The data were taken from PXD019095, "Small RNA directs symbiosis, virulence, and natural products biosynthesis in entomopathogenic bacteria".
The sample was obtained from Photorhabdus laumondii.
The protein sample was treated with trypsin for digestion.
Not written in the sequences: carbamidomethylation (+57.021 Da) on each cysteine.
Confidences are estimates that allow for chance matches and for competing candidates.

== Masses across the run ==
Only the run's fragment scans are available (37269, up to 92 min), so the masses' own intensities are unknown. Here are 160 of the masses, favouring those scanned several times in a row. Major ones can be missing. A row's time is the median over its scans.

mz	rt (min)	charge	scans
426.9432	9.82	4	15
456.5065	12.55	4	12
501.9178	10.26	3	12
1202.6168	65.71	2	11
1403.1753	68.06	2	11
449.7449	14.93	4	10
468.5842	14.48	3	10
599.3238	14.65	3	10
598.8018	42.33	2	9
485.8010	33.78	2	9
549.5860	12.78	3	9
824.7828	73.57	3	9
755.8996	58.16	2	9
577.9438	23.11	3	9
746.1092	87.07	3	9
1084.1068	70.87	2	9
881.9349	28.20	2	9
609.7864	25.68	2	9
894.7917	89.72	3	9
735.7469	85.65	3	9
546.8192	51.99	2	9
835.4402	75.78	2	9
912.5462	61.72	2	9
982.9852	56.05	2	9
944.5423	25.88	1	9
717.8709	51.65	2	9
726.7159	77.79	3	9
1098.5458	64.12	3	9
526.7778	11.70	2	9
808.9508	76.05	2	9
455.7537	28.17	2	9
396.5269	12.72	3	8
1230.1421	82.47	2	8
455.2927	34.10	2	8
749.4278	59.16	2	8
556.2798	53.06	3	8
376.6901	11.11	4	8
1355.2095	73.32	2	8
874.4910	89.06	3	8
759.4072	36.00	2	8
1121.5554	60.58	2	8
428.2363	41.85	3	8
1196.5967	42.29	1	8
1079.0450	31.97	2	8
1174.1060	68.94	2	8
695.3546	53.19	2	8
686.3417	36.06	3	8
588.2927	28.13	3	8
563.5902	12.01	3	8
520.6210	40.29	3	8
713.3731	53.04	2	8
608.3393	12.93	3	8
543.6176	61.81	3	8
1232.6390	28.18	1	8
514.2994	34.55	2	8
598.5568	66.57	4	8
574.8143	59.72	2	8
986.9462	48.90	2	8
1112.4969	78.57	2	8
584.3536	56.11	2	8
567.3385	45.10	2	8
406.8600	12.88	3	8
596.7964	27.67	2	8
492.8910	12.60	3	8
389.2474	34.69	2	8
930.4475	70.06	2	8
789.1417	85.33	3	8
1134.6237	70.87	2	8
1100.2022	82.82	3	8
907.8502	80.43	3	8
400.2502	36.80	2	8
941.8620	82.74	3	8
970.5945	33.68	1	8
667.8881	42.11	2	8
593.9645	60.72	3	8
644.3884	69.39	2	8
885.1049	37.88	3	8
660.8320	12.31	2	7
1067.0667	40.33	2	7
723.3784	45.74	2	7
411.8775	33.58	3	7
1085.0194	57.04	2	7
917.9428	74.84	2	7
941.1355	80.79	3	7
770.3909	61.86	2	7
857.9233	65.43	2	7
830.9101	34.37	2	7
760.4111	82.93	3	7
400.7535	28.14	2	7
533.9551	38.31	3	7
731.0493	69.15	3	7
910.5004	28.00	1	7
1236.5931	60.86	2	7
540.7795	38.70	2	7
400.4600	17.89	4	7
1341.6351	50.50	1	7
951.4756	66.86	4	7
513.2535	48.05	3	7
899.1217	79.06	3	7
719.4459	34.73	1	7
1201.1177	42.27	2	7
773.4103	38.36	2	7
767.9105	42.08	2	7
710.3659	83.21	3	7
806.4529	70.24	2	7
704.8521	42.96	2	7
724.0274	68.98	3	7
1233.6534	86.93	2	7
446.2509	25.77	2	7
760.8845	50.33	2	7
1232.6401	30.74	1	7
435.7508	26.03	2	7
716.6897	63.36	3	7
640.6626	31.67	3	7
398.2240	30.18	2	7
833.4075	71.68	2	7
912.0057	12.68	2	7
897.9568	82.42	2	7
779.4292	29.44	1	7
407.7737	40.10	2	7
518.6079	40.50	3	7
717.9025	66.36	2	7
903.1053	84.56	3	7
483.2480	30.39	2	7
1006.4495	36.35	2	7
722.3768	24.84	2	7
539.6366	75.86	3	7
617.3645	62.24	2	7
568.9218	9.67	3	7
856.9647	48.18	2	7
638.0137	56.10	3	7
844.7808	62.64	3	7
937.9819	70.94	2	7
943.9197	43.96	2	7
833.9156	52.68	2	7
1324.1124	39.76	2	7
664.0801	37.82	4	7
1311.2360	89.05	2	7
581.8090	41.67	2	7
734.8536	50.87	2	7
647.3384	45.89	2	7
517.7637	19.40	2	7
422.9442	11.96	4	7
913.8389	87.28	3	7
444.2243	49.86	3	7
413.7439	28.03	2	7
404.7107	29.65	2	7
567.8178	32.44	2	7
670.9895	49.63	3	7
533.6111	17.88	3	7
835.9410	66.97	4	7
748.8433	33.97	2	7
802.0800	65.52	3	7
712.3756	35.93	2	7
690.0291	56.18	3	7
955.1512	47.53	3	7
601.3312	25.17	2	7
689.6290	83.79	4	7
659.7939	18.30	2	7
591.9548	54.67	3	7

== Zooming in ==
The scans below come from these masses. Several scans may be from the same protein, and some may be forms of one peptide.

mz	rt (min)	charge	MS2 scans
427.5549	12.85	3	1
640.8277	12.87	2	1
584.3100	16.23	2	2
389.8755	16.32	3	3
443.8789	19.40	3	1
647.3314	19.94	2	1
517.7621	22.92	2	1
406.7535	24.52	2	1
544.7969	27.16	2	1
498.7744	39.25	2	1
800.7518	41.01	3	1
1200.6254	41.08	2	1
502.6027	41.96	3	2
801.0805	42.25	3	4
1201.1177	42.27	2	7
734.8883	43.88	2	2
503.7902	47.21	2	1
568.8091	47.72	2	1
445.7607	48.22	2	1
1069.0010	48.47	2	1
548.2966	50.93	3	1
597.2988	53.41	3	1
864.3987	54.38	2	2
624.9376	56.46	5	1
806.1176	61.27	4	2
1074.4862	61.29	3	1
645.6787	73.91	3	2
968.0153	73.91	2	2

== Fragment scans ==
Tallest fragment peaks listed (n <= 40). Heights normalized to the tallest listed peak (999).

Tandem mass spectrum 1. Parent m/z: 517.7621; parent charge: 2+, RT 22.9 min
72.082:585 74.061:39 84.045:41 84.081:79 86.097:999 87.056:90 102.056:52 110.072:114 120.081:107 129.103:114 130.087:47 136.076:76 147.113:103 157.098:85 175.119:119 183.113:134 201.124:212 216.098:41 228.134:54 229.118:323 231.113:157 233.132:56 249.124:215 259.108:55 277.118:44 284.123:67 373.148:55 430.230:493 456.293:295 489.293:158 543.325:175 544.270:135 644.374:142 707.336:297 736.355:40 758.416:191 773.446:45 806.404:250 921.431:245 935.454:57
Fragment ions: 147.113: y1 | 430.230: y4 | 544.270: y5 | 707.336: y6 | 806.404: y7 | 921.431: y8 | 229.118: b2 | 129.103: y1-H2O | 130.087: y1-NH3 | 201.124: a2 | 284.123: internal PGE | 72.082: Imm-V | 84.045: Imm-E-H2O | 84.081: Imm-K-NH3 | 86.097: Imm-L/I | 87.056: Imm-N | 102.056: Imm-E | 136.076: Imm-Y
Candidate: LDVYNPGEK
ID confidence: secure, 99%
From: MBL fold metallo-hydrolase (GPY51_14005, A0A6L9JL14)

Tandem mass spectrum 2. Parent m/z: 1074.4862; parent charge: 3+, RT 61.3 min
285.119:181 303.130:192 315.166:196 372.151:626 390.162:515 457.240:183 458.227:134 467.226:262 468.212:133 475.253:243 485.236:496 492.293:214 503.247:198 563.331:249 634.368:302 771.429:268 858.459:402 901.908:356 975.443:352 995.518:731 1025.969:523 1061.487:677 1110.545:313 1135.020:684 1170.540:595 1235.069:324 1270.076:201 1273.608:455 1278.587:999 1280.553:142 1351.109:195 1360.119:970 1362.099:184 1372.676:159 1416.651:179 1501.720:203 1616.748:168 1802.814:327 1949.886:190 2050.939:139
Fragment ions: 492.293: y4 | 563.331: y5 | 634.368: y6 | 771.429: y7 | 858.459: y8 | 995.518: y9 | 1110.545: y10 | 1273.608: y11 | 1372.676: y12 | 1501.720: y13 | 1616.748: y14 | 1802.814: y16 | 901.908: y16(2+) | 1949.886: y17 | 975.443: y17(2+) | 2050.939: y18 | 1025.969: y18(2+) | 1061.487: y19(2+) | 1135.020: y20(2+) | 1170.540: y21(2+) | 1235.069: y22(2+) | 1278.587: y23(2+) | 1360.119: y24(2+) | 1416.651: y25(2+) | 303.130: b3 | 390.162: b4 | 503.247: b5 | 1351.109: y24-H2O(2+) | 285.119: b3-H2O | 372.151: b4-H2O | 485.236: b5-H2O | 475.253: a5 | 315.166: internal NSL | 467.226: internal FATF
Candidate: STNSLYSEAFATFGEDEVYDHSHAAGFIR
ID confidence: secure, 99%
From: Argininosuccinate synthase (argG, Q7MYD8)

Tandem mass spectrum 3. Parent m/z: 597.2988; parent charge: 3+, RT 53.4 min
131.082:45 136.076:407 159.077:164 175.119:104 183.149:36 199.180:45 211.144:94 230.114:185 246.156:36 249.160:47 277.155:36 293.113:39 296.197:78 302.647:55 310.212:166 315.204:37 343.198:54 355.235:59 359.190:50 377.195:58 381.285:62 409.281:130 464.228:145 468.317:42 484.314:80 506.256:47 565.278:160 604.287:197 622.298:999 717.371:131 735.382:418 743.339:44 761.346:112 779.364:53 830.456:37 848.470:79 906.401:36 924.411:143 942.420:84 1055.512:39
Fragment ions: 175.119: y1 | 246.156: y2 | 377.195: y3 | 464.228: y4 | 565.278: y5 | 622.298: y6 | 735.382: y7 | 848.470: y8 | 159.077: b2 | 230.114: b3 | 343.198: b4 | 506.256: b5 | 779.364: b8 | 942.420: b9 | 1055.512: b10 | 604.287: y6-H2O | 302.647: y6-H2O(2+) | 717.371: y7-H2O | 359.190: y7-H2O(2+) | 830.456: y8-H2O | 761.346: b8-H2O | 924.411: b9-H2O | 131.082: a2 | 315.204: a4 | 249.160: internal LY-CO | 277.155: internal LY | 293.113: internal YE | 136.076: Imm-Y
Candidate: TGALYEGSYLLGTSMAR
ID confidence: secure, 99%
From: Argininosuccinate synthase (argG, Q7MYD8)

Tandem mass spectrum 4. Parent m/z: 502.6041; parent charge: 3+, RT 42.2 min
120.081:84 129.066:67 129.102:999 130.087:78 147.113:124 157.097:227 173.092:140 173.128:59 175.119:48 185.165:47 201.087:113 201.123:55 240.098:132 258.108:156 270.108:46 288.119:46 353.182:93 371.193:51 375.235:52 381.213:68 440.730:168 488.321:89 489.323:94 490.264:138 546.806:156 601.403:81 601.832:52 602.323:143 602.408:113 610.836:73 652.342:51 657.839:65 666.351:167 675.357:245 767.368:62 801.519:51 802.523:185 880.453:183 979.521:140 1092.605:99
Fragment ions: 147.113: y1 | 381.213: y3 | 652.342: y5 | 767.368: y6 | 880.453: y7 | 440.730: y7(2+) | 979.521: y8 | 490.264: y8(2+) | 1092.605: y9 | 546.806: y9(2+) | 610.836: y10(2+) | 675.357: y11(2+) | 157.097: b2 | 130.087: y1-NH3 | 601.832: y10-H2O(2+) | 602.323: y10-NH3(2+) | 666.351: y11-H2O(2+) | 129.102: a2 | 240.098: internal EQ-H2O | 258.108: internal EQ | 353.182: internal EQL-H2O | 371.193: internal EQL | 120.081: Imm-F
Candidate: GVEQLVLDRDSFK
ID confidence: secure, 99%
From: Argininosuccinate synthase (argG, Q7MYD8)
Probably mixed in: AESLLIISR [z=2] - 175.119: y1 | 201.087: b2 | 288.119: b3 | 375.235: y3 | 488.321: y4 | 601.403: y5 | 801.519: y7

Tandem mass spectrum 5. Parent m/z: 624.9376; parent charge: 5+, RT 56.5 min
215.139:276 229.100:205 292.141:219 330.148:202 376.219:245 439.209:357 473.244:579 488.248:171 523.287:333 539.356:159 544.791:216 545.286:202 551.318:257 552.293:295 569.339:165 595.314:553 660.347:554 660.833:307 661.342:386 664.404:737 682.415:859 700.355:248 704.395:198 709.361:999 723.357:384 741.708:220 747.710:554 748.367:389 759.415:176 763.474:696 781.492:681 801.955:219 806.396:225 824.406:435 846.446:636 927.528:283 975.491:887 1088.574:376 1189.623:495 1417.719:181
Fragment ions: 376.219: y3 | 523.287: y4 | 660.347: y5 | 759.415: y6 | 846.446: y7 | 975.491: y8 | 488.248: y8(2+) | 1088.574: y9 | 544.791: y9(2+) | 1189.623: y10 | 595.314: y10(2+) | 660.833: y11(2+) | 1417.719: y12 | 709.361: y12(2+) | 473.244: y12(3+) | 747.710: y20(3+) | 682.415: b6 | 801.955: b15(2+) | 700.355: y12-H2O(2+) | 551.318: b5-H2O | 664.404: b6-H2O | 763.474: b7-H2O | 215.139: a2 | 229.100: internal PM | 292.141: internal PGH | 330.148: internal TPM | 439.209: internal PGHF | 552.293: internal PGHFI | 545.286: y9(2+) 13C | 661.342: y11(2+) 13C
Candidate: ELKPTIVVPGHFIGNTPMTLESVHFTQK
ID confidence: secure, 99%
From: MBL fold metallo-hydrolase (GPY51_14005, A0A6L9JL14)

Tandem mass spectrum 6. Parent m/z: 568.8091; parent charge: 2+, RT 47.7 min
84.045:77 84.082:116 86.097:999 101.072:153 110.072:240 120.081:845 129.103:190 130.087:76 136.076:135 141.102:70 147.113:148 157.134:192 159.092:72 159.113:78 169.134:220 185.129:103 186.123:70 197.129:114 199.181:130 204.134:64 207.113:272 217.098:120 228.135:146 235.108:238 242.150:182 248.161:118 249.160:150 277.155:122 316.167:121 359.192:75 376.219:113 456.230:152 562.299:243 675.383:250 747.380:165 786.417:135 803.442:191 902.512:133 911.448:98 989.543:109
Fragment ions: 147.113: y1 | 248.161: y2 | 376.219: y3 | 562.299: y4 | 675.383: y5 | 803.442: y6 | 902.512: y7 | 989.543: y8 | 235.108: b2 | 129.103: y1-H2O | 130.087: y1-NH3 | 359.192: y3-NH3 | 786.417: y6-NH3 | 217.098: b2-H2O | 316.167: b3-H2O | 207.113: a2 | 228.135: internal VQ | 242.150: internal QL | 84.045: Imm-Q-NH3 | 84.082: Imm-K-NH3 | 86.097: Imm-L/I | 101.072: Imm-Q | 120.081: Imm-F | 159.092: Imm-W
Candidate: FSVQLWQTK
ID confidence: secure, 99%
From: Fimbrial-type adhesion domain-containing protein (GPY51_07885, A0A6L9JQP1)

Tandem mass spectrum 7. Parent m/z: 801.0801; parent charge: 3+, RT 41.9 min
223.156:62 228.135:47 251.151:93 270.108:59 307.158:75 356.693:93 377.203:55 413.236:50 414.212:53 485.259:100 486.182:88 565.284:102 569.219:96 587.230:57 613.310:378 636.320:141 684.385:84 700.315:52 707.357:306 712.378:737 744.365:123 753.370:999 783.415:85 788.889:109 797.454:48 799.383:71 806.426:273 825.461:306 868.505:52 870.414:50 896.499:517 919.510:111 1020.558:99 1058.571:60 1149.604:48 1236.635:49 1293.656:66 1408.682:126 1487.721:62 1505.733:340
Fragment ions: 377.203: y3 | 565.284: y5 | 636.320: y6 | 707.357: y7 | 806.426: y8 | 919.510: y9 | 1020.558: y10 | 1149.604: y11 | 1236.635: y12 | 1293.656: y13 | 1408.682: y14 | 1505.733: y15 | 753.370: y15(2+) | 788.889: y16(2+) | 251.151: b2 | 414.212: b3 | 613.310: b5 | 307.158: b5(2+) | 712.378: b6 | 356.693: b6(2+) | 825.461: b7 | 413.236: b7(2+) | 896.499: b8 | 1487.721: y15-H2O | 744.365: y15-H2O(2+) | 223.156: a2 | 684.385: a6 | 868.505: a8 | 228.135: internal QV | 270.108: internal PN[Deamidated]G | 486.182: internal PN[Deamidated]GSE | 587.230: internal PN[Deamidated]GSET
Candidate: HIYAQVIAPN[Deamidated]GSETLVAASTTEK
ID confidence: secure, 99%
From: Large ribosomal subunit protein uL18 (rplR, Q7MYG7)

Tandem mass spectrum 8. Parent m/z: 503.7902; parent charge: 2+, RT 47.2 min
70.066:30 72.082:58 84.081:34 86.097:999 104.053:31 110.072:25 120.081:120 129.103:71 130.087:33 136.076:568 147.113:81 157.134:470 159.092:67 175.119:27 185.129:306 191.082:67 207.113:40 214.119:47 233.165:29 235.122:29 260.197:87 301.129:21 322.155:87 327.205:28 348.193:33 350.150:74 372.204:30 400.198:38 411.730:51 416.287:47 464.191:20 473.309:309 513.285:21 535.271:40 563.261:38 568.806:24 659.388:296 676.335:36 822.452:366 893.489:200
Fragment ions: 147.113: y1 | 260.197: y2 | 416.287: y4 | 473.309: y5 | 659.388: y6 | 822.452: y7 | 411.730: y7(2+) | 893.489: y8 | 185.129: b2 | 348.193: b3 | 129.103: y1-H2O | 130.087: y1-NH3 | 157.134: a2 | 214.119: internal GGV | 301.129: internal WGG | 322.155: internal YW-CO | 327.205: internal GGVL | 350.150: internal YW | 400.198: internal WGGV | 464.191: internal YWGG | 72.082: Imm-V | 84.081: Imm-K-NH3 | 86.097: Imm-L/I | 136.076: Imm-Y | 159.092: Imm-W
Candidate: LAYWGGVLK
ID confidence: secure, 99%
From: MBL fold metallo-hydrolase (GPY51_14005, A0A6L9JL14)

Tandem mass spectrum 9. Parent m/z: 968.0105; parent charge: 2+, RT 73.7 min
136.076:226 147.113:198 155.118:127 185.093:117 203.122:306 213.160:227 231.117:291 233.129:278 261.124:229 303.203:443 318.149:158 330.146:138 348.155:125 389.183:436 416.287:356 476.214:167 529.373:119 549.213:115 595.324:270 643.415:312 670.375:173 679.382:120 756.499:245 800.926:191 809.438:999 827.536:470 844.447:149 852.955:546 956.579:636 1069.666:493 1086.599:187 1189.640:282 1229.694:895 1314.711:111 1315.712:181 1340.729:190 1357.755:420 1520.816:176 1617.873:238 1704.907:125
Fragment ions: 147.113: y1 | 303.203: y3 | 416.287: y4 | 529.373: y5 | 643.415: y6 | 756.499: y7 | 827.536: y8 | 956.579: y9 | 1069.666: y10 | 1229.694: y11 | 1357.755: y12 | 679.382: y12(2+) | 1520.816: y13 | 1617.873: y14 | 809.438: y14(2+) | 1704.907: y15 | 852.955: y15(2+) | 231.117: b2 | 318.149: b3 | 1340.729: y12-NH3 | 670.375: y12-H2O(2+) | 800.926: y14-NH3(2+) | 844.447: y15-NH3(2+) | 203.122: a2 | 185.093: internal SP | 233.129: internal PY-CO | 261.124: internal PY | 330.146: internal SPY-H2O | 348.155: internal SPY | 389.183: internal PYQ | 476.214: internal SPYQ | 549.213: internal PYQC | 136.076: Imm-Y
Candidate: VMSPYQCLEALNILGVK
ID confidence: secure, 99%
From: Argininosuccinate synthase (argG, Q7MYD8)

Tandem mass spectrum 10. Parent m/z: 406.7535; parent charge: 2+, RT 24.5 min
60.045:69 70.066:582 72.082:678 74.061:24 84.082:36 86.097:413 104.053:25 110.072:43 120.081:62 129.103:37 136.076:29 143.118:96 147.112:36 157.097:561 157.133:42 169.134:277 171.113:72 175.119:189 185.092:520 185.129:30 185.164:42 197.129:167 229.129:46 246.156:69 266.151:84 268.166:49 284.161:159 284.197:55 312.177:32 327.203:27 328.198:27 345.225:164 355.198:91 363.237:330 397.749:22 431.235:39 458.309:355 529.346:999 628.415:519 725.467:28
Fragment ions: 175.119: y1 | 246.156: y2 | 345.225: y3 | 458.309: y4 | 529.346: y5 | 628.415: y6 | 725.467: y7 | 363.237: y7(2+) | 185.092: b2 | 284.161: b3 | 355.198: b4 | 229.129: y2-NH3 | 328.198: y3-NH3 | 266.151: b3-H2O | 60.045: a1 | 157.097: a2 | 327.203: a4 | 397.749: p-H2O(2+) | 143.118: internal VA-CO | 157.133: internal AL-CO | 169.134: internal PV-CO | 171.113: internal VA | 185.129: internal AL | 197.129: internal PV | 268.166: internal PVA | 284.197: internal VAL | 70.066: Imm-P | 72.082: Imm-V | 86.097: Imm-L/I
Candidate: SPVALVAR
ID confidence: secure, 99%
From: Fimbrial-type adhesion domain-containing protein (GPY51_07885, A0A6L9JQP1)

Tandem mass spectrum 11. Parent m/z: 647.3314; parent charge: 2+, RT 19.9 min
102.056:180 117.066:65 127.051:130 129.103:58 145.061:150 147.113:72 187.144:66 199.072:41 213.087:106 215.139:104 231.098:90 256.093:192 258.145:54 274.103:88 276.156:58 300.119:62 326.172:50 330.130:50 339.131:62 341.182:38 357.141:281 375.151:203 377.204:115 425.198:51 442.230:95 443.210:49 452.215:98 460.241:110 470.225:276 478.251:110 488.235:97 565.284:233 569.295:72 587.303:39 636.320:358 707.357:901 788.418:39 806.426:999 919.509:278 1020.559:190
Compared with scan 7, this peptide measures about 1107.57 Da lighter. Recurring here: that scan's y3, y5, y6, y7, y8, y9 and y10.
Fragment ions: 147.113: y1 | 276.156: y2 | 377.204: y3 | 478.251: y4 | 565.284: y5 | 636.320: y6 | 707.357: y7 | 806.426: y8 | 919.509: y9 | 1020.559: y10 | 145.061: b2 | 274.103: b3 | 375.151: b4 | 488.235: b5 | 587.303: b6 | 129.103: y1-H2O | 258.145: y2-H2O | 460.241: y4-H2O | 788.418: y8-H2O | 127.051: b2-H2O | 256.093: b3-H2O | 357.141: b4-H2O | 470.225: b5-H2O | 569.295: b6-H2O | 117.066: a2 | 187.144: internal TL-CO | 213.087: internal ET-H2O | 215.139: internal TL | 231.098: internal ET | 102.056: Imm-E
Candidate: GSETLVAASTTEK
ID confidence: secure, 99%
From: Large ribosomal subunit protein uL18 (rplR, Q7MYG7)

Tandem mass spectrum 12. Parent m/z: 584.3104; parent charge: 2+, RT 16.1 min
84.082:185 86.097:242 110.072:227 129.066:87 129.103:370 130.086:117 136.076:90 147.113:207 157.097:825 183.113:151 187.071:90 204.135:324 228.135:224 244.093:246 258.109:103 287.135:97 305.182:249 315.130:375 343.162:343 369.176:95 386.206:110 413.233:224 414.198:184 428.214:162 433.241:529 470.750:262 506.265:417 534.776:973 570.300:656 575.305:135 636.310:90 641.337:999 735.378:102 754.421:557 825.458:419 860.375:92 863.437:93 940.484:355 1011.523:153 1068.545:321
Fragment ions: 147.113: y1 | 204.135: y2 | 305.182: y3 | 433.241: y5 | 570.300: y6 | 641.337: y7 | 754.421: y8 | 825.458: y9 | 413.233: y9(2+) | 940.484: y10 | 470.750: y10(2+) | 1011.523: y11 | 506.265: y11(2+) | 1068.545: y12 | 534.776: y12(2+) | 157.097: b2 | 228.135: b3 | 343.162: b4 | 414.198: b5 | 735.378: b8 | 863.437: b10 | 130.086: y1-NH3 | 129.103: a2 | 386.206: a5 | 575.305: p-H2O(2+) | 129.066: internal GA | 187.071: internal AD | 244.093: internal GAD | 258.109: internal ADA | 287.135: internal GATG | 315.130: internal GADA | 84.082: Imm-K-NH3 | 86.097: Imm-L/I | 110.072: Imm-H
Candidate: VGADALAHGATGK
ID confidence: secure, 99%
From: Argininosuccinate synthase (argG, Q7MYD8)

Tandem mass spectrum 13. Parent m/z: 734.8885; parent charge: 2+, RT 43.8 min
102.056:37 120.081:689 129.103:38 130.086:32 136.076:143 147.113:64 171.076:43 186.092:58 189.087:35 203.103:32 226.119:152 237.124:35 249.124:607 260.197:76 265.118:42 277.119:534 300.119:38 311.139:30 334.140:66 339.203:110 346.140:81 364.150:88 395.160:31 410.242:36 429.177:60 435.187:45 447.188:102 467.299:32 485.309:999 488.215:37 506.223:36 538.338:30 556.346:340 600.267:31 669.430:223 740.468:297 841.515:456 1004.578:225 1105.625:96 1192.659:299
Fragment ions: 147.113: y1 | 260.197: y2 | 485.309: y4 | 556.346: y5 | 669.430: y6 | 740.468: y7 | 841.515: y8 | 1004.578: y9 | 1105.625: y10 | 1192.659: y11 | 277.119: b2 | 364.150: b3 | 129.103: y1-H2O | 130.086: y1-NH3 | 467.299: y4-H2O | 346.140: b3-H2O | 447.188: b4-H2O | 249.124: a2 | 171.076: internal ST-H2O | 189.087: internal ST | 226.119: internal PQ | 237.124: internal TY-CO | 265.118: internal TY | 339.203: internal PQL | 410.242: internal LAPQ | 102.056: Imm-E | 120.081: Imm-F | 136.076: Imm-Y
Candidate: FESTYTALAPQLK
ID confidence: secure, 99%
From: Argininosuccinate synthase (argG, Q7MYD8)

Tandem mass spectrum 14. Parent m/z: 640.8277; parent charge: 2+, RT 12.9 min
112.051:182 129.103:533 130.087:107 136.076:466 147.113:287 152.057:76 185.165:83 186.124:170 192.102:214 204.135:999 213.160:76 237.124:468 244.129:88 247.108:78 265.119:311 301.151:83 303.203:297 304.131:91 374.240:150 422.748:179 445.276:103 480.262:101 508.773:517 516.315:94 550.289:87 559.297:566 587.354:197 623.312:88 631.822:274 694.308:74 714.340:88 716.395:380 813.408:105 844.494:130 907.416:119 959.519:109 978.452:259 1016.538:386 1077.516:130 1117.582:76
Fragment ions: 147.113: y1 | 204.135: y2 | 303.203: y3 | 374.240: y4 | 445.276: y5 | 516.315: y6 | 587.354: y7 | 716.395: y8 | 844.494: y9 | 422.748: y9(2+) | 959.519: y10 | 480.262: y10(2+) | 1016.538: y11 | 508.773: y11(2+) | 1117.582: y12 | 559.297: y12(2+) | 265.119: b2 | 694.308: b6 | 907.416: b9 | 978.452: b10 | 1077.516: b11 | 129.103: y1-H2O | 130.087: y1-NH3 | 186.124: y2-H2O | 550.289: y12-H2O(2+) | 247.108: b2-H2O | 304.131: b3-H2O | 237.124: a2 | 631.822: p-H2O(2+) | 244.129: internal N[Deamidated]K | 301.151: internal GN[Deamidated]K | 136.076: Imm-Y
Candidate: YTGN[Deamidated]KEAAAAVGK
ID confidence: secure, 99%
From: Large ribosomal subunit protein uL18 (rplR, Q7MYG7)

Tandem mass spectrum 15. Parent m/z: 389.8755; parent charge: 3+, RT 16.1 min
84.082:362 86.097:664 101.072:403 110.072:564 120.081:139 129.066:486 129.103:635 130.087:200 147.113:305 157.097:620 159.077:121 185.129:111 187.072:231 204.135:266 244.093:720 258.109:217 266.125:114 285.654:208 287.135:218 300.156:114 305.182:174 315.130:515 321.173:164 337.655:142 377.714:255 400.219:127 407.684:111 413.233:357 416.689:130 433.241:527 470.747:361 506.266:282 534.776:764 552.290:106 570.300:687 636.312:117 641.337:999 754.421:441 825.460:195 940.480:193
The same neutral mass as scan 12, in a different charge state and at about the same time. Shared peaks include that scan's y7, y8, y9, y9(2+), y10, y10(2+), y11(2+) and y12(2+).
Fragment ions: 147.113: y1 | 204.135: y2 | 305.182: y3 | 433.241: y5 | 570.300: y6 | 285.654: y6(2+) | 641.337: y7 | 321.173: y7(2+) | 754.421: y8 | 377.714: y8(2+) | 825.460: y9 | 413.233: y9(2+) | 940.480: y10 | 470.747: y10(2+) | 506.266: y11(2+) | 534.776: y12(2+) | 157.097: b2 | 130.087: y1-NH3 | 552.290: y6-H2O | 129.103: a2 | 101.072: internal GA-CO | 129.066: internal GA | 159.077: internal TG | 185.129: internal AL | 187.072: internal AD | 244.093: internal GAD | 258.109: internal ADA | 266.125: internal AHG | 287.135: internal GATG | 300.156: internal DAL | 315.130: internal GADA | 84.082: Imm-K-NH3 | 86.097: Imm-L/I | 110.072: Imm-H
Candidate: VGADALAHGATGK
ID confidence: secure, 99%
From: Argininosuccinate synthase (argG, Q7MYD8)

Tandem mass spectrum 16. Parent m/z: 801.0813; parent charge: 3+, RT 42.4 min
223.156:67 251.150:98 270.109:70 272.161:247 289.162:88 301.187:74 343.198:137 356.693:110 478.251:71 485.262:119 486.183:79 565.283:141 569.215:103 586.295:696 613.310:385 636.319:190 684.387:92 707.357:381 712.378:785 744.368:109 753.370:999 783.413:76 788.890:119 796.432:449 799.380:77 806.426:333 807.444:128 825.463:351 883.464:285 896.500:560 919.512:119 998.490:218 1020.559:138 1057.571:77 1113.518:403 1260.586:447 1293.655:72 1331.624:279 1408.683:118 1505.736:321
The same precursor as scan 7. Recurring here: scan 7's y8, y9, y10, y13, y14, y15, y15(2+) and y16(2+).
Fragment ions: 478.251: y4 | 565.283: y5 | 636.319: y6 | 707.357: y7 | 806.426: y8 | 919.512: y9 | 1020.559: y10 | 1293.655: y13 | 1408.683: y14 | 1505.736: y15 | 753.370: y15(2+) | 788.890: y16(2+) | 251.150: b2 | 613.310: b5 | 712.378: b6 | 356.693: b6(2+) | 825.463: b7 | 896.500: b8 | 883.464: b17(2+) | 744.368: y15-H2O(2+) | 807.444: b7-H2O | 223.156: a2 | 684.387: a6 | 270.109: internal PN[Deamidated]G | 486.183: internal PN[Deamidated]GSE
Candidate: HIYAQVIAPN[Deamidated]GSETLVAASTTEK
ID confidence: secure, 98%
From: Large ribosomal subunit protein uL18 (rplR, Q7MYG7)

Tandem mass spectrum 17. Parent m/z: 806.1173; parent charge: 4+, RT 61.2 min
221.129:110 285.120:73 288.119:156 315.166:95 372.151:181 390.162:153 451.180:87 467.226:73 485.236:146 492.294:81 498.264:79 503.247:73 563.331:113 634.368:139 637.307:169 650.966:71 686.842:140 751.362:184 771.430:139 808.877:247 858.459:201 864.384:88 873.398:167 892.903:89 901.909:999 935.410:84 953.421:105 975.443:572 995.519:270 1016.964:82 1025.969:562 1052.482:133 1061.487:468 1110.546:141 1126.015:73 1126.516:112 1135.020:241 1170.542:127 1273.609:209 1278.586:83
The same neutral mass as scan 2, in a different charge state and at about the same time. Shared peaks include that scan's y11, y16(2+), y17(2+), y18(2+), y19(2+), y20(2+), y21(2+) and y23(2+).
Fragment ions: 492.294: y4 | 563.331: y5 | 634.368: y6 | 771.430: y7 | 858.459: y8 | 995.519: y9 | 498.264: y9(2+) | 1110.546: y10 | 1273.609: y11 | 637.307: y11(2+) | 686.842: y12(2+) | 751.362: y13(2+) | 808.877: y14(2+) | 873.398: y15(2+) | 901.909: y16(2+) | 975.443: y17(2+) | 1025.969: y18(2+) | 1061.487: y19(2+) | 1135.020: y20(2+) | 1170.542: y21(2+) | 1278.586: y23(2+) | 390.162: b4 | 503.247: b5 | 953.421: b9 | 892.903: y16-H2O(2+) | 1016.964: y18-H2O(2+) | 1052.482: y19-H2O(2+) | 1126.015: y20-H2O(2+) | 1126.516: y20-NH3(2+) | 285.120: b3-H2O | 372.151: b4-H2O | 485.236: b5-H2O | 935.410: b9-H2O | 288.119: internal SEA | 315.166: internal NSL | 451.180: internal YSEA | 467.226: internal FATF
Candidate: STNSLYSEAFATFGEDEVYDHSHAAGFIR
ID confidence: secure, 99%
From: Argininosuccinate synthase (argG, Q7MYD8)

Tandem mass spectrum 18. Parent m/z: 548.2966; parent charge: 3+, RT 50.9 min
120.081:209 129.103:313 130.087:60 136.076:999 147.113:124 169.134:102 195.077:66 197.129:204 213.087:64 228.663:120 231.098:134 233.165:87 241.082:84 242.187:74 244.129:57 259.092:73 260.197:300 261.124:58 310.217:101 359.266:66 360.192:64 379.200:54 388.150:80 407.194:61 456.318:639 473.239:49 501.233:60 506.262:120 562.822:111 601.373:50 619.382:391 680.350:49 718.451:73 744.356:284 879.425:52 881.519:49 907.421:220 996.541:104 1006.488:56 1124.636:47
Fragment ions: 147.113: y1 | 260.197: y2 | 359.266: y3 | 456.318: y4 | 228.663: y4(2+) | 619.382: y5 | 718.451: y6 | 881.519: y7 | 996.541: y8 | 1124.636: y9 | 562.822: y9(2+) | 259.092: b2 | 129.103: y1-H2O | 130.087: y1-NH3 | 242.187: y2-H2O | 241.082: b2-H2O | 388.150: b3-H2O | 501.233: b4-H2O | 744.356: b6-H2O | 907.421: b7-H2O | 1006.488: b8-H2O | 231.098: a2 | 169.134: internal PV-CO | 197.129: internal PV | 244.129: internal KD | 261.124: internal YP | 310.217: internal PVL | 360.192: internal VYP | 407.194: internal KDY | 506.262: internal KDYV | 120.081: Imm-F | 136.076: Imm-Y
Candidate: EEFIKDYVYPVLK
ID confidence: secure, 99%
From: Argininosuccinate synthase (argG, Q7MYD8)

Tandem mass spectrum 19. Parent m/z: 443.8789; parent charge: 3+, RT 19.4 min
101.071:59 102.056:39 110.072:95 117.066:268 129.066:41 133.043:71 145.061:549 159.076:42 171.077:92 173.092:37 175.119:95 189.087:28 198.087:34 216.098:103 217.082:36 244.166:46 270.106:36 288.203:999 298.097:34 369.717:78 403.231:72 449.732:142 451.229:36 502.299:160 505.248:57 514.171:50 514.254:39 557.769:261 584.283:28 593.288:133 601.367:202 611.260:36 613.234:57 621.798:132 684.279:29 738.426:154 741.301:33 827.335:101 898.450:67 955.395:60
Fragment ions: 175.119: y1 | 288.203: y2 | 403.231: y3 | 502.299: y4 | 601.367: y5 | 738.426: y6 | 369.717: y6(2+) | 898.450: y7 | 449.732: y7(2+) | 514.254: y8(2+) | 557.769: y9(2+) | 593.288: y10(2+) | 621.798: y11(2+) | 145.061: b2 | 216.098: b3 | 505.248: y8-H2O(2+) | 584.283: y10-H2O(2+) | 198.087: b3-H2O | 117.066: a2 | 101.071: internal GA-CO | 129.066: internal GA | 159.076: internal AS | 189.087: internal SE-CO | 217.082: internal SE | 270.106: internal CH-CO | 298.097: internal CH | 451.229: internal HVVD | 514.171: internal SECH | 102.056: Imm-E | 110.072: Imm-H | 133.043: Imm-C(cam)
Candidate: SGASECHVVDLR
ID confidence: secure, 99%
From: Argininosuccinate synthase (argG, Q7MYD8)

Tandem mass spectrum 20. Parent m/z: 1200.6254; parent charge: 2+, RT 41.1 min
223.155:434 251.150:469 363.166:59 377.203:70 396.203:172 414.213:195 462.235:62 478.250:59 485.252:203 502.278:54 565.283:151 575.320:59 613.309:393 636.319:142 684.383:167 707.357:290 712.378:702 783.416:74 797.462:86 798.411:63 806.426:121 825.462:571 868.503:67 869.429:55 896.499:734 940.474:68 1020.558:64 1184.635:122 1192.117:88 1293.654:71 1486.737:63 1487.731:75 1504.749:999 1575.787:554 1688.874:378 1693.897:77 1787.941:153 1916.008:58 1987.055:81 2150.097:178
Compared with scan 7, the neutral mass is about 0.98 Da lighter. The peaks in common include scan 7's b8, y3, y5, y6, y7, y8, y10 and y13. Shifted by that mass: scan 7's y15 to 1504.749.
Fragment ions: 377.203: y3 | 478.250: y4 | 565.283: y5 | 636.319: y6 | 707.357: y7 | 806.426: y8 | 1020.558: y10 | 1293.654: y13 | 1504.749: y15 | 1575.787: y16 | 1688.874: y17 | 1787.941: y18 | 1916.008: y19 | 2150.097: y21 | 251.150: b2 | 414.213: b3 | 485.252: b4 | 613.309: b5 | 712.378: b6 | 825.462: b7 | 896.499: b8 | 1693.897: b16 | 1486.737: y15-H2O | 1487.731: y15-NH3 | 396.203: b3-H2O | 223.155: a2 | 684.383: a6 | 797.462: a7 | 868.503: a8 | 1192.117: p-NH3(2+) | 363.166: internal YAQ | 462.235: internal YAQV
Candidate: HIYAQVIAPNGSETLVAASTTEK
ID confidence: secure, 99%
From: Large ribosomal subunit protein uL18 (rplR, Q7MYG7)

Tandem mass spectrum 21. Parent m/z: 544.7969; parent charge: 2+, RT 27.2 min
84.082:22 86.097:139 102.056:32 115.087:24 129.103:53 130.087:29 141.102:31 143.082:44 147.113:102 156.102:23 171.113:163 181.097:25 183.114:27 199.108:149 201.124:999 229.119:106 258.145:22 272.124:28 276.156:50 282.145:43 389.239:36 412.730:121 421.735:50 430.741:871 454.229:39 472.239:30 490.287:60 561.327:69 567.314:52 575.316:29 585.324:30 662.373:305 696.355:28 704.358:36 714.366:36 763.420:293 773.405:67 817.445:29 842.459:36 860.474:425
Fragment ions: 147.113: y1 | 276.156: y2 | 389.239: y3 | 490.287: y4 | 561.327: y5 | 662.373: y6 | 763.420: y7 | 860.474: y8 | 430.741: y8(2+) | 229.119: b2 | 129.103: y1-H2O | 130.087: y1-NH3 | 258.145: y2-H2O | 842.459: y8-H2O | 421.735: y8-H2O(2+) | 201.124: a2 | 171.113: internal PT-CO | 181.097: internal PT-H2O | 199.108: internal PT | 472.239: internal PTTAT | 585.324: internal PTTATL | 84.082: Imm-K-NH3 | 86.097: Imm-L/I | 102.056: Imm-E
Candidate: DIPTTATLEK
ID confidence: secure, 99%
From: Argininosuccinate synthase (argG, Q7MYD8)

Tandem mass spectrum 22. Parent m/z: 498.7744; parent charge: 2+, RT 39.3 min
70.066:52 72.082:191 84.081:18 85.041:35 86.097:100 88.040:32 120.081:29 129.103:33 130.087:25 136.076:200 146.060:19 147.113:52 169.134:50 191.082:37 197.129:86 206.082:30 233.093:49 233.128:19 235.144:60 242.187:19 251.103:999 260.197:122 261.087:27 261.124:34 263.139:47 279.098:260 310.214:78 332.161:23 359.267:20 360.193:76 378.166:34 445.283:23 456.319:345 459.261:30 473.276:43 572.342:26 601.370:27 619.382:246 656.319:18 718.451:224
Against scan 18, this peptide measures about 646.33 Da lighter. Recurring here: that scan's y1, y2, y3, y4, y5 and y6.
Fragment ions: 147.113: y1 | 260.197: y2 | 359.267: y3 | 456.319: y4 | 619.382: y5 | 718.451: y6 | 279.098: b2 | 378.166: b3 | 129.103: y1-H2O | 130.087: y1-NH3 | 242.187: y2-H2O | 261.087: b2-H2O | 88.040: a1 | 251.103: a2 | 169.134: internal PV-CO | 197.129: internal PV | 233.128: internal YP-CO | 235.144: internal YV-CO | 261.124: internal YP | 263.139: internal YV | 310.214: internal PVL | 360.193: internal VYP | 459.261: internal VYPV | 473.276: internal YPVL | 70.066: Imm-P | 72.082: Imm-V | 84.081: Imm-K-NH3 | 86.097: Imm-L/I | 136.076: Imm-Y
Candidate: DYVYPVLK
ID confidence: secure, 99%
From: Argininosuccinate synthase (argG, Q7MYD8)

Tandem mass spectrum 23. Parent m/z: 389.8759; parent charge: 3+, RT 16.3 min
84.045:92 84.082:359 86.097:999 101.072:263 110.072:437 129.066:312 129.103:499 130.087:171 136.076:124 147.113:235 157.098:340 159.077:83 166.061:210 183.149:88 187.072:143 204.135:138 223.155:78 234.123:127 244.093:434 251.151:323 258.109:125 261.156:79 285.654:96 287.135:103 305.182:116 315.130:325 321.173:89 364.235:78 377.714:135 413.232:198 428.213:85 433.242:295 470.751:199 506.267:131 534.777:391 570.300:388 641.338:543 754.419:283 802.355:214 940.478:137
The same neutral mass as scan 12, in a different charge state and at about the same time. Shared peaks include scan 12's y6, y7, y8, y9(2+), y10, y10(2+), y11(2+) and y12(2+).
Fragment ions: 147.113: y1 | 204.135: y2 | 305.182: y3 | 433.242: y5 | 570.300: y6 | 285.654: y6(2+) | 641.338: y7 | 321.173: y7(2+) | 754.419: y8 | 377.714: y8(2+) | 413.232: y9(2+) | 940.478: y10 | 470.751: y10(2+) | 506.267: y11(2+) | 534.777: y12(2+) | 157.098: b2 | 130.087: y1-NH3 | 129.103: a2 | 101.072: internal GA-CO | 129.066: internal GA | 159.077: internal TG | 187.072: internal AD | 244.093: internal GAD | 258.109: internal ADA | 287.135: internal GATG | 315.130: internal GADA | 84.082: Imm-K-NH3 | 86.097: Imm-L/I | 110.072: Imm-H
Candidate: VGADALAHGATGK
ID confidence: secure, 99%
From: Argininosuccinate synthase (argG, Q7MYD8)

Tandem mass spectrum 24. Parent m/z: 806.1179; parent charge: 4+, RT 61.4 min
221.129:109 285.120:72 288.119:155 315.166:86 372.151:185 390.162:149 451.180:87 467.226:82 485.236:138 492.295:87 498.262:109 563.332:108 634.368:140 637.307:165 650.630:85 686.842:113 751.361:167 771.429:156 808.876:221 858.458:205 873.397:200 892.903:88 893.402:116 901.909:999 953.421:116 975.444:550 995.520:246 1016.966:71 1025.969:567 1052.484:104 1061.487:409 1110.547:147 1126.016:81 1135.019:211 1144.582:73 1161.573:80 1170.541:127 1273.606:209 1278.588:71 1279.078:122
The same precursor as scan 17 and at about the same time. The peaks in common include that scan's y15(2+), y16(2+), y17(2+), y18(2+), y19(2+), y20(2+), y21(2+) and y23(2+).
Fragment ions: 492.295: y4 | 563.332: y5 | 634.368: y6 | 771.429: y7 | 858.458: y8 | 995.520: y9 | 498.262: y9(2+) | 1110.547: y10 | 1273.606: y11 | 637.307: y11(2+) | 686.842: y12(2+) | 751.361: y13(2+) | 808.876: y14(2+) | 873.397: y15(2+) | 901.909: y16(2+) | 975.444: y17(2+) | 650.630: y17(3+) | 1025.969: y18(2+) | 1061.487: y19(2+) | 1135.019: y20(2+) | 1170.541: y21(2+) | 1278.588: y23(2+) | 390.162: b4 | 953.421: b9 | 892.903: y16-H2O(2+) | 893.402: y16-NH3(2+) | 1016.966: y18-H2O(2+) | 1052.484: y19-H2O(2+) | 1126.016: y20-H2O(2+) | 285.120: b3-H2O | 372.151: b4-H2O | 485.236: b5-H2O | 288.119: internal SEA | 315.166: internal NSL | 451.180: internal YSEA | 467.226: internal FATF | 1279.078: y23(2+) 13C
Candidate: STNSLYSEAFATFGEDEVYDHSHAAGFIR
ID confidence: secure, 99%
From: Argininosuccinate synthase (argG, Q7MYD8)

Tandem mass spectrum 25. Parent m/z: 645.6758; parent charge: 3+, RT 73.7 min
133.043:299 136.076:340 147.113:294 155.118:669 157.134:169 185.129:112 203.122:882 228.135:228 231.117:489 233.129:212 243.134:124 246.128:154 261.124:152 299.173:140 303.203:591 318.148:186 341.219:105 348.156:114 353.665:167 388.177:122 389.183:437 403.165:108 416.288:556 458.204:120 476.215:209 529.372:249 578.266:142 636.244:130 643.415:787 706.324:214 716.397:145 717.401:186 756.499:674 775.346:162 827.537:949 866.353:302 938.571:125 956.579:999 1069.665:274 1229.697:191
The same neutral mass as scan 9, at another charge and at about the same time. Shared peaks include scan 9's y4, y5, y6, y7, y8, y9, y10 and y11.
Fragment ions: 147.113: y1 | 303.203: y3 | 416.288: y4 | 529.372: y5 | 643.415: y6 | 756.499: y7 | 827.537: y8 | 956.579: y9 | 1069.665: y10 | 1229.697: y11 | 231.117: b2 | 318.148: b3 | 578.266: b5 | 706.324: b6 | 866.353: b7 | 938.571: y9-H2O | 203.122: a2 | 157.134: internal AL-CO | 185.129: internal AL | 228.135: internal LN | 233.129: internal PY-CO | 243.134: internal LE | 261.124: internal PY | 299.173: internal ALN | 341.219: internal LNI | 348.156: internal SPY | 389.183: internal PYQ | 403.165: internal CLE | 476.215: internal SPYQ | 133.043: Imm-C(cam) | 136.076: Imm-Y
Candidate: VMSPYQCLEALNILGVK
ID confidence: secure, 99%
From: Argininosuccinate synthase (argG, Q7MYD8)

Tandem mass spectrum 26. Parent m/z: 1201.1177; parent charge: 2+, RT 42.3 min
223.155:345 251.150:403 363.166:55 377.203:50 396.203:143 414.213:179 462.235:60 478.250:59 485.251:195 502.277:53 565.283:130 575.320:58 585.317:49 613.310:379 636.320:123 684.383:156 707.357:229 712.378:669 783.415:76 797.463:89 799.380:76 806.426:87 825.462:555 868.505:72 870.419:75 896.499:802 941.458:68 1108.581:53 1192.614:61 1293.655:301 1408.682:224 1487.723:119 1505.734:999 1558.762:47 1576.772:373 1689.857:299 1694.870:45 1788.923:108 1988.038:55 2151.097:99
The same neutral mass as scan 16, at another charge and at about the same time. Shared peaks include that scan's y4, y5, y6, y7, y8, y13, y14 and y15.
Fragment ions: 377.203: y3 | 478.250: y4 | 565.283: y5 | 636.320: y6 | 707.357: y7 | 806.426: y8 | 1293.655: y13 | 1408.682: y14 | 1505.734: y15 | 1576.772: y16 | 1689.857: y17 | 1788.923: y18 | 2151.097: y21 | 251.150: b2 | 414.213: b3 | 485.251: b4 | 613.310: b5 | 712.378: b6 | 825.462: b7 | 896.499: b8 | 1108.581: b10 | 1694.870: b16 | 1487.723: y15-H2O | 1558.762: y16-H2O | 396.203: b3-H2O | 223.155: a2 | 585.317: a5 | 684.383: a6 | 797.463: a7 | 868.505: a8 | 363.166: internal YAQ | 462.235: internal YAQV
Candidate: HIYAQVIAPN[Deamidated]GSETLVAASTTEK
ID confidence: secure, 99%
From: Large ribosomal subunit protein uL18 (rplR, Q7MYG7)

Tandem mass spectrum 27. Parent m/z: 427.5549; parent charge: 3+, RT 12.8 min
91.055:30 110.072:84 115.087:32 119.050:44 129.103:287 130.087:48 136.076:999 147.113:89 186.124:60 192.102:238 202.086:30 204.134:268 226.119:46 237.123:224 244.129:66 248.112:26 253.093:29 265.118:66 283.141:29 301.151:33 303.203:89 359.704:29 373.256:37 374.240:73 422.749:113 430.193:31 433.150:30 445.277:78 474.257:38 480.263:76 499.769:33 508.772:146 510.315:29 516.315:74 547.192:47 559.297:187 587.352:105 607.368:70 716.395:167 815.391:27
The same neutral mass as scan 14, at another charge and at about the same time. Recurring here: scan 14's y5, y6, y7, y8, y9(2+), y10(2+), y11(2+) and y12(2+).
Fragment ions: 147.113: y1 | 204.134: y2 | 303.203: y3 | 374.240: y4 | 445.277: y5 | 516.315: y6 | 587.352: y7 | 716.395: y8 | 422.749: y9(2+) | 480.263: y10(2+) | 508.772: y11(2+) | 559.297: y12(2+) | 265.118: b2 | 129.103: y1-H2O | 130.087: y1-NH3 | 186.124: y2-H2O | 499.769: y11-H2O(2+) | 237.123: a2 | 244.129: internal N[Deamidated]K | 301.151: internal GN[Deamidated]K | 430.193: internal GN[Deamidated]KE | 136.076: Imm-Y
Candidate: YTGN[Deamidated]KEAAAAVGK
ID confidence: secure, 98%
From: Large ribosomal subunit protein uL18 (rplR, Q7MYG7)

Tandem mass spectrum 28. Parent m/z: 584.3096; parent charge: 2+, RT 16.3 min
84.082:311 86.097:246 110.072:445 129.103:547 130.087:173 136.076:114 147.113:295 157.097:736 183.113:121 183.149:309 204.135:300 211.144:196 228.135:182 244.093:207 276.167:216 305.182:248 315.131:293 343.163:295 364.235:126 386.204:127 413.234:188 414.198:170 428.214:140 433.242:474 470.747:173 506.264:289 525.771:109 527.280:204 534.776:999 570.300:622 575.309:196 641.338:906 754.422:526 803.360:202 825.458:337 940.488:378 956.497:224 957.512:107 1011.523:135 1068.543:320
The same neutral mass as scan 15, in a different charge state and at about the same time. The peaks in common include scan 15's y7, y8, y9, y9(2+), y10, y10(2+), y11(2+) and y12(2+).
Fragment ions: 147.113: y1 | 204.135: y2 | 305.182: y3 | 433.242: y5 | 570.300: y6 | 641.338: y7 | 754.422: y8 | 825.458: y9 | 413.234: y9(2+) | 940.488: y10 | 470.747: y10(2+) | 1011.523: y11 | 506.264: y11(2+) | 1068.543: y12 | 534.776: y12(2+) | 157.097: b2 | 228.135: b3 | 343.163: b4 | 414.198: b5 | 527.280: b6 | 130.087: y1-NH3 | 525.771: y12-H2O(2+) | 129.103: a2 | 386.204: a5 | 575.309: p-H2O(2+) | 244.093: internal GAD | 315.131: internal GADA | 84.082: Imm-K-NH3 | 86.097: Imm-L/I | 110.072: Imm-H
Candidate: VGADALAHGATGK
ID confidence: secure, 99%
From: Argininosuccinate synthase (argG, Q7MYD8)

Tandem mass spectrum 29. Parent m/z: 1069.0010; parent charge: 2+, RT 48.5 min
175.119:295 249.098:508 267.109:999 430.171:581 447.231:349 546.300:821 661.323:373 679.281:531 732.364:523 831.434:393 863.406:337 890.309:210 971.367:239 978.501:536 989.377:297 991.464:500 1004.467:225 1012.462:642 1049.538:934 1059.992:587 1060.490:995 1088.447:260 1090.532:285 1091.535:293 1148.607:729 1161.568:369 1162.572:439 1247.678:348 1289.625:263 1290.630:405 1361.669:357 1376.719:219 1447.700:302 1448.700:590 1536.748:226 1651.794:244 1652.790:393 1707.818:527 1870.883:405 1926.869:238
Fragment ions: 175.119: y1 | 447.231: y4 | 546.300: y5 | 661.323: y6 | 732.364: y7 | 831.434: y8 | 978.501: y9 | 1049.538: y10 | 1148.607: y11 | 1247.678: y12 | 1376.719: y13 | 1536.748: y14 | 1707.818: y16 | 1870.883: y17 | 1004.467: y18(2+) | 267.109: b2 | 430.171: b3 | 890.309: b7 | 989.377: b8 | 1088.447: b9 | 249.098: b2-H2O | 971.367: b8-H2O | 1059.992: p-H2O(2+) | 1060.490: p-H2O(2+) 13C
Candidate: EHYGNCEVVAFVADVGQSR
ID confidence: probable, 90%
From: Argininosuccinate synthase (argG, Q7MYD8)

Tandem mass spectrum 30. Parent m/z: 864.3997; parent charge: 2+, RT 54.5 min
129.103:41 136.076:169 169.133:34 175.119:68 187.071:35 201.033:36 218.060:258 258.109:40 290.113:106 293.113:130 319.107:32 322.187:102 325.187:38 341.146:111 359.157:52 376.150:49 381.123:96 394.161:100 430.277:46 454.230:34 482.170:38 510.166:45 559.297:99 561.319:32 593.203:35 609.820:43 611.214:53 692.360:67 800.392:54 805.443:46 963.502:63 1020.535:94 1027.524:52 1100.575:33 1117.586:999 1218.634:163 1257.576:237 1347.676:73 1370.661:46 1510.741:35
Fragment ions: 175.119: y1 | 430.277: y4 | 561.319: y5 | 692.360: y6 | 805.443: y7 | 1020.535: y10 | 1117.586: y11 | 559.297: y11(2+) | 1218.634: y12 | 609.820: y12(2+) | 1347.676: y13 | 1510.741: y14 | 218.060: b2 | 381.123: b3 | 510.166: b4 | 611.214: b5 | 593.203: b5-H2O | 482.170: a4 | 293.113: internal YE | 376.150: internal YET-H2O | 394.161: internal YET | 136.076: Imm-Y
Candidate: GCYETPGGTIMMAALR
ID confidence: secure, 99%
From: Argininosuccinate synthase (argG, Q7MYD8)

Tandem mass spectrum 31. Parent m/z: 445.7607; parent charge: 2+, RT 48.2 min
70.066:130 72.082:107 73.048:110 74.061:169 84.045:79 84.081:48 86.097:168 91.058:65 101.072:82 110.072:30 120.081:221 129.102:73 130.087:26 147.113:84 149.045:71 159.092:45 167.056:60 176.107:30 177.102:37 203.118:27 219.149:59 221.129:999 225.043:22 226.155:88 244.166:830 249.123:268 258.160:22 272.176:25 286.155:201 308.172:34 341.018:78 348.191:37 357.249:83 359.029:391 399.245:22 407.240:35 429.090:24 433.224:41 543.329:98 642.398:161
Fragment ions: 147.113: y1 | 244.166: y2 | 357.249: y3 | 543.329: y4 | 642.398: y5 | 249.123: b2 | 348.191: b3 | 129.102: y1-H2O | 130.087: y1-NH3 | 226.155: y2-H2O | 74.061: a1 | 221.129: a2 | 258.160: internal VW-CO | 286.155: internal VW | 399.245: internal VWI | 433.224: internal FVW | 70.066: Imm-P | 72.082: Imm-V | 84.081: Imm-K-NH3 | 86.097: Imm-L/I | 120.081: Imm-F | 159.092: Imm-W
Candidate: TFVWIPK
ID confidence: secure, 99%
From: MBL fold metallo-hydrolase (GPY51_14005, A0A6L9JL14)

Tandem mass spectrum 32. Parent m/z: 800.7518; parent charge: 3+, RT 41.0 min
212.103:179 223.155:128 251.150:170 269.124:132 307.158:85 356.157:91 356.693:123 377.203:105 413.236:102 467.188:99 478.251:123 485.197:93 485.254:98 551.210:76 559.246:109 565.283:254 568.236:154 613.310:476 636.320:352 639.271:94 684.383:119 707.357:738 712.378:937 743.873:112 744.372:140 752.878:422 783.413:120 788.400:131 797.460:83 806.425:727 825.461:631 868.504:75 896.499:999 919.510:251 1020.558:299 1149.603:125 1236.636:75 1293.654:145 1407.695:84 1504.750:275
The same neutral mass as scan 20, at another charge and at about the same time. The peaks in common include scan 20's y4, y5, y6, y7, y8, y10, y13 and y15.
Fragment ions: 377.203: y3 | 478.251: y4 | 565.283: y5 | 636.320: y6 | 707.357: y7 | 806.425: y8 | 919.510: y9 | 1020.558: y10 | 1149.603: y11 | 1236.636: y12 | 1293.654: y13 | 1407.695: y14 | 1504.750: y15 | 752.878: y15(2+) | 788.400: y16(2+) | 251.150: b2 | 485.254: b4 | 613.310: b5 | 307.158: b5(2+) | 712.378: b6 | 356.693: b6(2+) | 825.461: b7 | 413.236: b7(2+) | 896.499: b8 | 743.873: y15-H2O(2+) | 744.372: y15-NH3(2+) | 223.155: a2 | 684.383: a6 | 797.460: a7 | 868.504: a8 | 212.103: internal PN | 269.124: internal PNG | 356.157: internal PNGS | 485.197: internal PNGSE
Candidate: HIYAQVIAPNGSETLVAASTTEK
ID confidence: secure, 99%
From: Large ribosomal subunit protein uL18 (rplR, Q7MYG7)

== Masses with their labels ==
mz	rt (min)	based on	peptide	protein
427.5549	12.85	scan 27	YTGN[Deamidated]KEAAAAVGK	rplR
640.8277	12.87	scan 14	YTGN[Deamidated]KEAAAAVGK	rplR
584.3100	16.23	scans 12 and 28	VGADALAHGATGK	argG
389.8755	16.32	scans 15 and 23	VGADALAHGATGK	argG
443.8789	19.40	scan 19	SGASECHVVDLR	argG
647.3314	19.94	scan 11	GSETLVAASTTEK	rplR
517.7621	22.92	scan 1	LDVYNPGEK	MBL fold metallo-hydrolase (A0A6L9JL14)
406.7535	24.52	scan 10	SPVALVAR	Fimbrial-type adhesion domain-containing protein (A0A6L9JQP1)
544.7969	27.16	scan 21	DIPTTATLEK	argG
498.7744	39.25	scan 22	DYVYPVLK	argG
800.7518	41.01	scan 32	HIYAQVIAPNGSETLVAASTTEK	rplR
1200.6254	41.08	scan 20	HIYAQVIAPNGSETLVAASTTEK	rplR
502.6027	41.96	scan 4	GVEQLVLDRDSFK	argG
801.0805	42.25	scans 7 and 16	HIYAQVIAPN[Deamidated]GSETLVAASTTEK	rplR
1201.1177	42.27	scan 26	HIYAQVIAPN[Deamidated]GSETLVAASTTEK	rplR
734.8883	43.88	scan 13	FESTYTALAPQLK	argG
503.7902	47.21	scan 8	LAYWGGVLK	MBL fold metallo-hydrolase (A0A6L9JL14)
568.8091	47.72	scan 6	FSVQLWQTK	Fimbrial-type adhesion domain-containing protein (A0A6L9JQP1)
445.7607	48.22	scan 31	TFVWIPK	MBL fold metallo-hydrolase (A0A6L9JL14)
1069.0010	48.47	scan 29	EHYGNCEVVAFVADVGQSR	argG
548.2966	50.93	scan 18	EEFIKDYVYPVLK	argG
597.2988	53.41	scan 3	TGALYEGSYLLGTSMAR	argG
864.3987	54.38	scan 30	GCYETPGGTIMMAALR	argG
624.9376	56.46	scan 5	ELKPTIVVPGHFIGNTPMTLESVHFTQK	MBL fold metallo-hydrolase (A0A6L9JL14)
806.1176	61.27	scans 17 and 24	STNSLYSEAFATFGEDEVYDHSHAAGFIR	argG
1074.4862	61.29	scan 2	STNSLYSEAFATFGEDEVYDHSHAAGFIR	argG
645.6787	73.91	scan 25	VMSPYQCLEALNILGVK	argG
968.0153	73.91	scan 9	VMSPYQCLEALNILGVK	argG

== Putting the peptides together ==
- Scans 1, 5, 8 and 31: 4 peptides of MBL fold metallo-hydrolase (GPY51_14005, A0A6L9JL14). These scans cover residues 30-38, 126-134, 172-178 and 217-244 of its 294 residues.
- Scans 2, 3, 4, 9, 12, 13, 15, 17, 18, 19, 21, 22, 23, 24, 25, 28, 29 and 30: 12 peptides of Argininosuccinate synthase (argG, Q7MYD8). These scans cover residues 28-46, 59-100, 114-126, 133-145, 169-178, 240-256, 276-304 and 361-389 of its 404 residues.
- Scans 6 and 10: 2 peptides of Fimbrial-type adhesion domain-containing protein (GPY51_07885, A0A6L9JQP1). These scans cover residues 181-188 and 429-437 of its 458 residues.
- Scans 7, 11, 14, 16, 20, 26, 27 and 32: 3 peptides of Large ribosomal subunit protein uL18 (rplR, Q7MYG7). These scans cover residues 34-56 and 64-76 of its 117 residues.